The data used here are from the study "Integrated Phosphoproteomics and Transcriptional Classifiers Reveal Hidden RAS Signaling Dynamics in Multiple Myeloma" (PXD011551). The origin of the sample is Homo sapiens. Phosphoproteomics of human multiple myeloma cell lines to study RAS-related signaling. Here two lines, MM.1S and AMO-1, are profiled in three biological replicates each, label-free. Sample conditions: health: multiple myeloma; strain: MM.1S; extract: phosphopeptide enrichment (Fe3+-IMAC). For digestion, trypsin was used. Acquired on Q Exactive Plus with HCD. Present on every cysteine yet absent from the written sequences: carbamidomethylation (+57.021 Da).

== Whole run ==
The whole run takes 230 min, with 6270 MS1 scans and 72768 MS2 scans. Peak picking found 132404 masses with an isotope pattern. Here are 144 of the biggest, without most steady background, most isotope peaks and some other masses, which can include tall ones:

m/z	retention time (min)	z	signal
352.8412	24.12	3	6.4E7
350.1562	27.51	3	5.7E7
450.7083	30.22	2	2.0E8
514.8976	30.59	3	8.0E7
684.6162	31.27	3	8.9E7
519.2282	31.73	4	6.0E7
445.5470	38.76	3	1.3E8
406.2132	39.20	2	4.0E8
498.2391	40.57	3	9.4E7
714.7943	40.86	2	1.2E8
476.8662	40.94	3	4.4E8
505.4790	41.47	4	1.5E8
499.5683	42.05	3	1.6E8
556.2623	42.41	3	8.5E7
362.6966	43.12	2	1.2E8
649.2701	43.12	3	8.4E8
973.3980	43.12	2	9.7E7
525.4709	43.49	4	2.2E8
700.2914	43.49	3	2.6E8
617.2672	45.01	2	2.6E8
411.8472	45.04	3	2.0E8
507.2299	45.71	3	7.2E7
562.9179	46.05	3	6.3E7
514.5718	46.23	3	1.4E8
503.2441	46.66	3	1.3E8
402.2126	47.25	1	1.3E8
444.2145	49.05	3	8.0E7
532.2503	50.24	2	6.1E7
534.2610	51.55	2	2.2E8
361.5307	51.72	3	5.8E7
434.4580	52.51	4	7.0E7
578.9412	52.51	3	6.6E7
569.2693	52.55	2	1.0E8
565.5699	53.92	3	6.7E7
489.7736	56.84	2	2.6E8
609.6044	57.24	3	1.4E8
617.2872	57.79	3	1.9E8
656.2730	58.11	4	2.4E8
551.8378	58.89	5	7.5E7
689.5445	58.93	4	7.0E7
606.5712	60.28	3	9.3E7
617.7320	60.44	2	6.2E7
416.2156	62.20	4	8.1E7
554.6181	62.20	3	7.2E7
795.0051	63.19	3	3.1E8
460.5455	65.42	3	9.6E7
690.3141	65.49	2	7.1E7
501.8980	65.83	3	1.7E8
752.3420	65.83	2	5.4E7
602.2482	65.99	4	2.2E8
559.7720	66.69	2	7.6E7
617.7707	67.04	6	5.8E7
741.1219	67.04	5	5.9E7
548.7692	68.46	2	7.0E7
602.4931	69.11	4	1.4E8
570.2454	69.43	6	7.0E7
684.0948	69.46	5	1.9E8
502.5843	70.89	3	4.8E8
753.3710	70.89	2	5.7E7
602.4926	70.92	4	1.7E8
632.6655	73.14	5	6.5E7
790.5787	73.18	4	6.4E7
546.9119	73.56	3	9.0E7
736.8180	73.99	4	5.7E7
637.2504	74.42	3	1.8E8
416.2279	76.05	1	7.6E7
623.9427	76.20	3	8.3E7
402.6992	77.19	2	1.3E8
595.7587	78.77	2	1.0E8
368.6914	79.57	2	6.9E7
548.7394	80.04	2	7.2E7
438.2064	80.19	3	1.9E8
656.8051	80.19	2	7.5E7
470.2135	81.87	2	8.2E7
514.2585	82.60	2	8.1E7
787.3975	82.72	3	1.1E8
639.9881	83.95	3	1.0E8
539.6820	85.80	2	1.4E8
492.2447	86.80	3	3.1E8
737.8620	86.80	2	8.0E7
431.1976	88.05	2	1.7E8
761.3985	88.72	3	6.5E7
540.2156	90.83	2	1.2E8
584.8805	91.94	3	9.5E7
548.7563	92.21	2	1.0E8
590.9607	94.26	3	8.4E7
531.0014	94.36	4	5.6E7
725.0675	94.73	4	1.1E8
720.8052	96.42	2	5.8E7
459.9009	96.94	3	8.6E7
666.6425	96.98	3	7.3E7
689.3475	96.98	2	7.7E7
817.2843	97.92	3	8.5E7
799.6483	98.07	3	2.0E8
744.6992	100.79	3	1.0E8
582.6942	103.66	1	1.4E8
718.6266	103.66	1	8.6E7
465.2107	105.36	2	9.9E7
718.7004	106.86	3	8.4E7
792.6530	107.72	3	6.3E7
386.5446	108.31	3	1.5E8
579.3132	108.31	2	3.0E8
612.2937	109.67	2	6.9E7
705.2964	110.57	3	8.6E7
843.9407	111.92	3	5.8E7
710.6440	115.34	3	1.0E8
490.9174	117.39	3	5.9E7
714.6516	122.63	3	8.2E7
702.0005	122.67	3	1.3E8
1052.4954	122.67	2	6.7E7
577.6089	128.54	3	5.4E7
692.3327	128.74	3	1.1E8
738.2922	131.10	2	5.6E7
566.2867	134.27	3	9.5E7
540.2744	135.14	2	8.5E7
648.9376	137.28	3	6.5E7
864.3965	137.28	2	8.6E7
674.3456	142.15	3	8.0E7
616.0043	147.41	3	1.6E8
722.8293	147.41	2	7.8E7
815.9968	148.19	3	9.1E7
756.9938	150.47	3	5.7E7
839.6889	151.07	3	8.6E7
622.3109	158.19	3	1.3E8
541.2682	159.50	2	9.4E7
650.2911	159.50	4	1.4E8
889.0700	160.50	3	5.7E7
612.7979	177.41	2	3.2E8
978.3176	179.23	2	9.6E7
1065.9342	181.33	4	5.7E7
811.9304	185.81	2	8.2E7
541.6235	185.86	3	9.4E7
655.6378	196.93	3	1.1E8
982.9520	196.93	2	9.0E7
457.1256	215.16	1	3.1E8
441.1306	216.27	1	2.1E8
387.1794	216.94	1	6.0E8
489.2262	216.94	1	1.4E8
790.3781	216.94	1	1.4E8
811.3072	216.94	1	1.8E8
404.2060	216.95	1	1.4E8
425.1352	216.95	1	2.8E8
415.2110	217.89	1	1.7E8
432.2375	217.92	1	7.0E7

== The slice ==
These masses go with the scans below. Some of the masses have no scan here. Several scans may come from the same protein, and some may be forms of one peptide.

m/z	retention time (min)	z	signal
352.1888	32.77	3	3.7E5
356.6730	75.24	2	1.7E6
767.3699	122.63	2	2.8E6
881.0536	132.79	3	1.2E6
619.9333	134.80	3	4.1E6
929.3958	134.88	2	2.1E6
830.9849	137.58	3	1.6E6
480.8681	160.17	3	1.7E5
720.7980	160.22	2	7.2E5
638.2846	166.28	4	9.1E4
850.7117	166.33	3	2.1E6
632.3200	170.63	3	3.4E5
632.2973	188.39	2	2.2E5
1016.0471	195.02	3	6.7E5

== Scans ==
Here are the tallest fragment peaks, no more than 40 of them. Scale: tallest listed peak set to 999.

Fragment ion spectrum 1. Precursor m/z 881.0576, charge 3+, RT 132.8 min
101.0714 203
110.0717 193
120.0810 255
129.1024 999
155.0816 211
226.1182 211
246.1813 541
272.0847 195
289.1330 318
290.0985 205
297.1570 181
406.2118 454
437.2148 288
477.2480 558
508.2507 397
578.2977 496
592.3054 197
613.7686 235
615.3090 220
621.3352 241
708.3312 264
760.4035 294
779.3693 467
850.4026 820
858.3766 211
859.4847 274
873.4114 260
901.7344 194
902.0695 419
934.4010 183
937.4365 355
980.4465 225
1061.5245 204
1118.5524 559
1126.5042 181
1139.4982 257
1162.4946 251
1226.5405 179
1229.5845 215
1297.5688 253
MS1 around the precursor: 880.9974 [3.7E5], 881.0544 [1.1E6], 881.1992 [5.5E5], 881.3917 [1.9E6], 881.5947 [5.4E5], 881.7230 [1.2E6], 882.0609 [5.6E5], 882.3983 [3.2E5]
What each peak is: -
Suggested sequence: none found

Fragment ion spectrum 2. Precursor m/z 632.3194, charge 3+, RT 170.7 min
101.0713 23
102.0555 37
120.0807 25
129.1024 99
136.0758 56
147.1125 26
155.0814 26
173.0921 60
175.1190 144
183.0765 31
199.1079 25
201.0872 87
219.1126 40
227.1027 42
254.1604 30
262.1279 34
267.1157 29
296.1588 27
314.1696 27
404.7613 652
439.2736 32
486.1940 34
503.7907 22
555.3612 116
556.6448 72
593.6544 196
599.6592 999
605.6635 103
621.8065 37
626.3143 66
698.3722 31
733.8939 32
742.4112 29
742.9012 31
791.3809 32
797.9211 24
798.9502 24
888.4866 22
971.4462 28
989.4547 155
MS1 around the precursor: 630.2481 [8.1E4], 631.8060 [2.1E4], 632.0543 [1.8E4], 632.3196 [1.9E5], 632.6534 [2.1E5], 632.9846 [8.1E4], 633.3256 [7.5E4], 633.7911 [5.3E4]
What each peak is: 175.1190 (y1), 254.1604 (y2-H2O), 439.2736 (y4-NH3), 626.3143 (p-NH3+++), 101.0713 (imm. Q), 102.0555 (imm. E)
Suggested sequence: AAEELLQRCIS[+79.9663]SALPR at M+1
Est. probability: 0.15
Lower-ranked matches: AAEELLQRCISS[+79.9663]ALPR at M+1 (confidence 0.15)
Protein: Adenomatous polyposis coli protein 2 (APC2, O95996), if the peptide is right

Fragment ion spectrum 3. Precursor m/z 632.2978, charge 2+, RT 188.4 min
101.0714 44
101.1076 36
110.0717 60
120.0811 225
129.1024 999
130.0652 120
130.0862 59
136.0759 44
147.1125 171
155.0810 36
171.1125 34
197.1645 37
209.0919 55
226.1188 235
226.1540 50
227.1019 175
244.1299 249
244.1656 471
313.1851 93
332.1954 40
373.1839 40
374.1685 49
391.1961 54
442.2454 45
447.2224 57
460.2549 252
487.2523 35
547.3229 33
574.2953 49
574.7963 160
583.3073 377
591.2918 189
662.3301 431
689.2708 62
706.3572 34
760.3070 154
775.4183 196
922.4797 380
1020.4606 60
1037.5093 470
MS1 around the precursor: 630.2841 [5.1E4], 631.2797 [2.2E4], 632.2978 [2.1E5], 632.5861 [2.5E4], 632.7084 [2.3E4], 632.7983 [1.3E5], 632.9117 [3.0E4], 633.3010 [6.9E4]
What each peak is: 147.1125 (y1), 244.1656 (y2), 689.2708 (y5), 760.3070 (y6), 1020.4606 (y8), 244.1299 (b2), 391.1961 (b3), 706.3572 (b6), 129.1024 (y1-H2O), 130.0862 (y1-NH3), 226.1540 (y2-H2O), 313.1851 (y3-H3PO4), 460.2549 (y4-H3PO4), 591.2918 (y5-H3PO4), 662.3301 (y6-H3PO4), 775.4183 (y7-H3PO4), 922.4797 (y8-H3PO4), 1037.5093 (y9-H3PO4), 226.1188 (b2-H2O), 227.1019 (b2-NH3), 373.1839 (b3-H2O), 374.1685 (b3-NH3), 487.2523 (b4-NH3), 101.1076 (a1), 583.3073 (p-H3PO4++), 332.1954 (internal FLA), 447.2224 (internal DFLA), 120.0811 (imm. F)
Suggested sequence: KDFLAMFS[+79.9663]PK
Est. probability: 0.99
Lower-ranked matches: -
Protein: Leupaxin (LPXN, O60711)

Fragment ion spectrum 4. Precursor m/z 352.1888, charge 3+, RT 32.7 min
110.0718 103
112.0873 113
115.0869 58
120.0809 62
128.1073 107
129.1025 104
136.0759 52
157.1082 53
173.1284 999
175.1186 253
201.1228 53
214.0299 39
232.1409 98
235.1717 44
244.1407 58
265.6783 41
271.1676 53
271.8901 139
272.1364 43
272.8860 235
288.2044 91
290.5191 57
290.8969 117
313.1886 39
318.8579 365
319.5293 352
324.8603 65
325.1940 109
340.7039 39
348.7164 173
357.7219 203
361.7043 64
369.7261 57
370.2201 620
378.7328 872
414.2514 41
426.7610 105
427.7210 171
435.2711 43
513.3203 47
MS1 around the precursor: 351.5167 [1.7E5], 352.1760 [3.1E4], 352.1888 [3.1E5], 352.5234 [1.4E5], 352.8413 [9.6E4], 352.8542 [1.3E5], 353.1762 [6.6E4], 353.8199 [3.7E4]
What each peak is: 175.1186 (y1), 427.7210 (y6++), 201.1228 (b2), 157.1082 (y1-H2O), 244.1407 (y2-H3PO4), 378.7328 (y6-H3PO4++), 435.2711 (y7-H3PO4++), 348.7164 (b6-NH3++), 173.1284 (a2), 319.5293 (p-H3PO4+++), 112.0873 (imm. R-NH3)
Suggested sequence: SISLRRS[+79.9663]R
Est. probability: 0.75
Lower-ranked matches: -

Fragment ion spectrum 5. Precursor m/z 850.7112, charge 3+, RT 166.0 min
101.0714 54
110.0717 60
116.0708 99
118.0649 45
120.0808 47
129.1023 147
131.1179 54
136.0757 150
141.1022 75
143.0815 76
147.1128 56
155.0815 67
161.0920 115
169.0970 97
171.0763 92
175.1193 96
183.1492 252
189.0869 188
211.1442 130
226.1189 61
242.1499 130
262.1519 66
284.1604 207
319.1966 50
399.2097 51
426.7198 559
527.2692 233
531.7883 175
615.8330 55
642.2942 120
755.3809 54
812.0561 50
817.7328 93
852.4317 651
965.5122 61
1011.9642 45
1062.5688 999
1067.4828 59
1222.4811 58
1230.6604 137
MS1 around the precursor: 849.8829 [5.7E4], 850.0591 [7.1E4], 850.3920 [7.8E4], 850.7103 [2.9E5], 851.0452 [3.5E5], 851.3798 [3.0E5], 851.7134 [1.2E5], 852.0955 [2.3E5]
What each peak is: 175.1193 (y1), 262.1519 (y2), 399.2097 (y3), 527.2692 (y4), 642.2942 (y5), 755.3809 (y6), 852.4317 (y7), 426.7198 (y7++), 965.5122 (y8), 1062.5688 (y9), 531.7883 (y9++), 1230.6604 (y11), 615.8330 (y11++), 189.0869 (b2), 1011.9642 (y18-H3PO4++), 171.0763 (b2-H2O), 284.1604 (b3-H2O), 1222.4811 (b11-H3PO4), 161.0920 (a2), 141.1022 (internal PA-CO), 169.0970 (internal PA), 183.1492 (internal PL-CO), 211.1442 (internal PL), 242.1499 (internal LQ), 101.0714 (imm. Q), 110.0717 (imm. H), 136.0757 (imm. Y)
Suggested sequence: STLQDSDEYS[+79.9663]NPAPLPLDQHSR
Est. probability: 0.50
Lower-ranked matches: STLQDS[+79.9663]DEYSNPAPLPLDQHSR (confidence 0.50)
Protein: Leupaxin (LPXN, O60711)

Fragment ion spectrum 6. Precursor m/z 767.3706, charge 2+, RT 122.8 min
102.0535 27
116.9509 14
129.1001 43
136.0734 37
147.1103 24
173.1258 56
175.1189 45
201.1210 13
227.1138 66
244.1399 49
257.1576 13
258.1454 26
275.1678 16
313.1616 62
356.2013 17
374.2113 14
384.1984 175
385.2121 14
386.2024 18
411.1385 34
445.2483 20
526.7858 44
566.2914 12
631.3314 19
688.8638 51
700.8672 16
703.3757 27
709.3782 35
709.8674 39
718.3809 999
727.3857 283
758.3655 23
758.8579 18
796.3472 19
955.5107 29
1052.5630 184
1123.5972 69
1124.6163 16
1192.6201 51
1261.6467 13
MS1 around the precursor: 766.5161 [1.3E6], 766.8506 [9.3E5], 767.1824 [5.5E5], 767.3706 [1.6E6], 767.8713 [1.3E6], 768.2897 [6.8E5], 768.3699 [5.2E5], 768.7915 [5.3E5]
What each peak is: 175.1189 (y1), 374.2113 (y3), 445.2483 (y4), 631.3314 (y5), 955.5107 (y8), 1052.5630 (y9), 526.7858 (y9++), 1123.5972 (y10), 244.1399 (b2), 411.1385 (b3), 356.2013 (y3-H2O), 727.3857 (y6-NH3), 1192.6201 (y11-H3PO4), 227.1138 (b2-NH3), 313.1616 (b3-H3PO4), 384.1984 (b4-H3PO4), 1261.6467 (b12-H3PO4), 718.3809 (p-H3PO4++), 758.3655 (p-H2O++), 758.8579 (p-NH3++)
Suggested sequence: SRS[+79.9663]APPNLWAAQR
Est. probability: 0.99
Lower-ranked matches: -
Protein: Bcl2-associated agonist of cell death (BAD, Q92934)

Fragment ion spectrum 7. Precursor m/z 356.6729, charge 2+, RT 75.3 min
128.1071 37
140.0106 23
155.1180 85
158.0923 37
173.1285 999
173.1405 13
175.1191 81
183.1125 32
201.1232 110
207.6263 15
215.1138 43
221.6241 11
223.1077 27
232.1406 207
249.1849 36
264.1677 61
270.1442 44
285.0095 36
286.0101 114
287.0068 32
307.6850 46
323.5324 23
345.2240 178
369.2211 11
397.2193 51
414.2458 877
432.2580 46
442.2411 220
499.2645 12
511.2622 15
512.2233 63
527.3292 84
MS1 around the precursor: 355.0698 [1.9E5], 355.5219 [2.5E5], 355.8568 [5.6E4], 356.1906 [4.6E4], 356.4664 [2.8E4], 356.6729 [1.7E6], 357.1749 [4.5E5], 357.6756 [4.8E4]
What each peak is: 175.1191 (y1), 232.1406 (y2), 158.0923 (y1-NH3), 215.1138 (y2-NH3)
Suggested sequence: DPGPGGGR
Est. probability: 0.35
Lower-ranked matches: -
Protein: Adenomatous polyposis coli protein 2 (APC2, O95996), if the peptide is right

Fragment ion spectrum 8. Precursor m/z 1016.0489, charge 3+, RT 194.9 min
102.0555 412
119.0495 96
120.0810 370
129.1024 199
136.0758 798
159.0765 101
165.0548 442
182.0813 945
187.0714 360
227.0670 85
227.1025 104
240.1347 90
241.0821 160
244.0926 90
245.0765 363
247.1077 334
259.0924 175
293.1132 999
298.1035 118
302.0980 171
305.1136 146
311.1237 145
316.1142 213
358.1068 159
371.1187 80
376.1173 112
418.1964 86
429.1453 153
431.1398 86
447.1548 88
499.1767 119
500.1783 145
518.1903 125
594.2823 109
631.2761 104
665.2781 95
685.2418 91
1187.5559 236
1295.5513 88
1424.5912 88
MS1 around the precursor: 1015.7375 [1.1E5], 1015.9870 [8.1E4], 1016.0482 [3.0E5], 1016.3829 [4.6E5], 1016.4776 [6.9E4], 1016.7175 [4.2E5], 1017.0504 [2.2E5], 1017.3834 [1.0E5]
What each peak is: 182.0813 (y1), 311.1237 (y2), 245.0765 (b2), 376.1173 (b3), 447.1548 (b4), 518.1903 (b5), 631.2761 (b6), 1295.5513 (b11), 1424.5912 (b12), 293.1132 (y2-H2O), 227.0670 (b2-H2O), 358.1068 (b3-H2O), 429.1453 (b4-H2O), 500.1783 (b5-H2O), 102.0555 (a1), 159.0765 (internal AD-CO), 187.0714 (internal AD), 241.0821 (internal EE-H2O), 244.0926 (internal GAD), 259.0924 (internal EE), 298.1035 (internal EGE-H2O), 302.0980 (internal DGE), 316.1142 (internal EGE), 431.1398 (internal GEDE), 136.0758 (imm. Y)
Suggested sequence: EDMAALEKDYEEVGADS[+79.9663]ADGEDEGEEY
Est. probability: 0.90
Lower-ranked matches: -
Protein: Tubulin alpha-1C chain (TUBA1C, Q9BQE3)

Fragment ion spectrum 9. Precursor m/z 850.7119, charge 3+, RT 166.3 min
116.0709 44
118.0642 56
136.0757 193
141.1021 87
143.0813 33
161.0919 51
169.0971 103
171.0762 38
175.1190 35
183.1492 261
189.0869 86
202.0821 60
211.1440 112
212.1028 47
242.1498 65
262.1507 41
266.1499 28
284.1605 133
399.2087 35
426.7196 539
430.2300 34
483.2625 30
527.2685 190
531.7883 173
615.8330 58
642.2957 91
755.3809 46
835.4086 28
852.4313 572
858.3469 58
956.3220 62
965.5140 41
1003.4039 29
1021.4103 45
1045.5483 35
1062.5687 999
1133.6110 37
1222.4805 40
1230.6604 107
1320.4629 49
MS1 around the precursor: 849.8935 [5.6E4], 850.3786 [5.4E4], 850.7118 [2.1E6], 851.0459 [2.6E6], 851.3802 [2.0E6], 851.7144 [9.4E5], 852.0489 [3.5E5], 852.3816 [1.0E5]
What each peak is: 175.1190 (y1), 262.1507 (y2), 399.2087 (y3), 527.2685 (y4), 642.2957 (y5), 755.3809 (y6), 852.4313 (y7), 426.7196 (y7++), 965.5140 (y8), 483.2625 (y8++), 1062.5687 (y9), 531.7883 (y9++), 1133.6110 (y10), 1230.6604 (y11), 615.8330 (y11++), 189.0869 (b2), 430.2300 (b4), 956.3220 (b8), 1320.4629 (b11), 835.4086 (y7-NH3), 1045.5483 (y9-NH3), 171.0762 (b2-H2O), 284.1605 (b3-H2O), 858.3469 (b8-H3PO4), 1021.4103 (b9-H3PO4), 1222.4805 (b11-H3PO4), 161.0919 (a2), 141.1021 (internal PA-CO), 169.0971 (internal PA), 183.1492 (internal PL-CO), 202.0821 (internal SN), 211.1440 (internal PL), 212.1028 (internal NP), 242.1498 (internal LQ), 266.1499 (internal PAP), 136.0757 (imm. Y)
Suggested sequence: STLQDS[+79.9663]DEYSNPAPLPLDQHSR
Est. probability: 0.90
Lower-ranked matches: STLQDSDEYS[+79.9663]NPAPLPLDQHSR (confidence 0.05)
Protein: Leupaxin (LPXN, O60711)

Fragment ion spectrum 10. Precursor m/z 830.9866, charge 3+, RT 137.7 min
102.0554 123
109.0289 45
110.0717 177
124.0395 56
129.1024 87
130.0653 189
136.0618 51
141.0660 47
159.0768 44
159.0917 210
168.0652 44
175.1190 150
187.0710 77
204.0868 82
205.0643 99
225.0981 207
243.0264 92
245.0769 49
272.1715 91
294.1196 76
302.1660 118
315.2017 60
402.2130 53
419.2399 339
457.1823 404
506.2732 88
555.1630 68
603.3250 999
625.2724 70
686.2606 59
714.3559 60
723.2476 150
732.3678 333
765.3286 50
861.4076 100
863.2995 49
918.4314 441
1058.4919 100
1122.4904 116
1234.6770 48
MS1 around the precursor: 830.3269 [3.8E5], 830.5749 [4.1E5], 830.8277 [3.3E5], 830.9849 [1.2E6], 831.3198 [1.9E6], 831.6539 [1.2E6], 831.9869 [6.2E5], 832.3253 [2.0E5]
What each peak is: 175.1190 (y1), 419.2399 (y3), 506.2732 (y4), 603.3250 (y5), 302.1660 (y5++), 732.3678 (y6), 861.4076 (y7), 918.4314 (y8), 1122.4904 (y10), 225.0981 (b2), 555.1630 (b4), 723.2476 (b6), 402.2130 (y3-NH3), 714.3559 (y6-H2O), 1058.4919 (y10-CH4SO), 294.1196 (b3-H3PO4), 457.1823 (b4-H3PO4), 625.2724 (b6-H3PO4), 141.0660 (internal GT-H2O), 159.0768 (internal GT), 187.0710 (internal EG), 205.0643 (internal GM[+15.9949]), 245.0769 (internal ED), 102.0554 (imm. E), 110.0717 (imm. H)
Suggested sequence: HSS[+79.9663]YPAGTEDDEGM[+15.9949]GEEPSPFR
Est. probability: 0.95
Lower-ranked matches: HS[+79.9663]SYPAGTEDDEGM[+15.9949]GEEPSPFR (confidence 0.05)
Protein: Bcl2-associated agonist of cell death (BAD, Q92934)

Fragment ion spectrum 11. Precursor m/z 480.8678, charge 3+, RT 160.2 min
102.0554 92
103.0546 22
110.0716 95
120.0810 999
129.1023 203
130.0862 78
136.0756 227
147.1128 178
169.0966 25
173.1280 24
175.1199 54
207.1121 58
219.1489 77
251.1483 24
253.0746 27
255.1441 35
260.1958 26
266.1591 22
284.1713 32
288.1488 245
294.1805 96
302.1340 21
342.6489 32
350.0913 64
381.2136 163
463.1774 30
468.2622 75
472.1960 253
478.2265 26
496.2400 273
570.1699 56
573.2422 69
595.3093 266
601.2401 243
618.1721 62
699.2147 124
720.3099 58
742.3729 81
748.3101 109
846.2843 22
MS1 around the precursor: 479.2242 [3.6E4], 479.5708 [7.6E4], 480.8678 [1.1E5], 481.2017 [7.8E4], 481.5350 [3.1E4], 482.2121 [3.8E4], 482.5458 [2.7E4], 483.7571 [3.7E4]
What each peak is: 147.1128 (y1), 294.1805 (y2), 381.2136 (y3), 496.2400 (y4), 595.3093 (y5), 742.3729 (y6), 288.1488 (b2), 570.1699 (b4), 699.2147 (b5), 846.2843 (b6), 129.1023 (y1-H2O), 130.0862 (y1-NH3), 478.2265 (y4-H2O), 472.1960 (b4-H3PO4), 601.2401 (b5-H3PO4), 748.3101 (b6-H3PO4), 302.1340 (internal VDS), 102.0554 (imm. E), 120.0810 (imm. F)
Suggested sequence: RMS[+79.9663]DEFVDSFK
Est. probability: 0.99
Lower-ranked matches: -
Protein: Bcl2-associated agonist of cell death (BAD, Q92934)

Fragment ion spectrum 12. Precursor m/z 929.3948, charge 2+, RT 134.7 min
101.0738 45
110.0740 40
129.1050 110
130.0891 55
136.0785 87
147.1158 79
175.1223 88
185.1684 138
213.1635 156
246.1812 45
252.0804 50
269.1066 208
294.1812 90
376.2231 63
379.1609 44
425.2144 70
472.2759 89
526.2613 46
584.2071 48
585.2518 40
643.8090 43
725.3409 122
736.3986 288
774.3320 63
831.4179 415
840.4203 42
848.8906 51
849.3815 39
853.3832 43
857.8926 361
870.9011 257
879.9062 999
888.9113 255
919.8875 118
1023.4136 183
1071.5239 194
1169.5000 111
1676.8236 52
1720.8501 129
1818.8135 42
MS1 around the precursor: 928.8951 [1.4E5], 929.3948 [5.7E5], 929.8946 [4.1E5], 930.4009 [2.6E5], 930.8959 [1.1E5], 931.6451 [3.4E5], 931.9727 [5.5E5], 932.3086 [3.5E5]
What each peak is: 294.1812 (y2), 213.1635 (b2), 376.2231 (b3), 1169.5000 (y10-H3PO4), 585.2518 (y10-H3PO4++), 774.3320 (y13-H3PO4++), 185.1684 (a2), 136.0785 (imm. Y)
Suggested sequence: VIYSQPS[+79.9663]ARS[+79.9663]EGEFK
Est. probability: 0.85
Lower-ranked matches: -
Protein: Junctional adhesion molecule A (F11R, Q9Y624)

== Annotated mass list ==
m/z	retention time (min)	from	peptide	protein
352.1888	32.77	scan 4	SISLRRS[+79.9663]R (uncertain)	-
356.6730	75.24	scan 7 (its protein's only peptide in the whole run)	DPGPGGGR (only a guess)	APC2, if the peptide is right (rests on one peptide)
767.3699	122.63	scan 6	SRS[+79.9663]APPNLWAAQR	BAD
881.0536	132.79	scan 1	unknown	-
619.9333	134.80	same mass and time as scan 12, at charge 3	VIYSQPS[+79.9663]ARS[+79.9663]EGEFK	F11R
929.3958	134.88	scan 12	VIYSQPS[+79.9663]ARS[+79.9663]EGEFK	F11R
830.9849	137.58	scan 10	HSS[+79.9663]YPAGTEDDEGM[+15.9949]GEEPSPFR (site uncertain)	BAD
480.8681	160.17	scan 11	RMS[+79.9663]DEFVDSFK	BAD
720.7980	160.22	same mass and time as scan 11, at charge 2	RMS[+79.9663]DEFVDSFK	BAD
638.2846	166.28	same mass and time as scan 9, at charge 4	STLQDS[+79.9663]DEYSNPAPLPLDQHSR (site uncertain)	LPXN
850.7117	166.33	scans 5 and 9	STLQDS[+79.9663]DEYSNPAPLPLDQHSR (site uncertain)	LPXN
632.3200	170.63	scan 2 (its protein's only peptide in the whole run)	AAEELLQRCIS[+79.9663]SALPR at M+1 (only a guess)	APC2, if the peptide is right (rests on one peptide)
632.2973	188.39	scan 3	KDFLAMFS[+79.9663]PK	LPXN
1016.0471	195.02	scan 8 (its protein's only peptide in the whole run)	EDMAALEKDYEEVGADS[+79.9663]ADGEDEGEEY	TUBA1C (rests on one peptide)

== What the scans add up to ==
- Scans 3, 5 and 9: 2 peptides of Leupaxin (LPXN, O60711). These scans cover residues 14-35 and 260-269 of its 386 residues.
- Scans 6, 10 and 11: 3 peptides of Bcl2-associated agonist of cell death (BAD, Q92934). These scans cover residues 73-94, 97-109 and 116-126 of its 168 residues.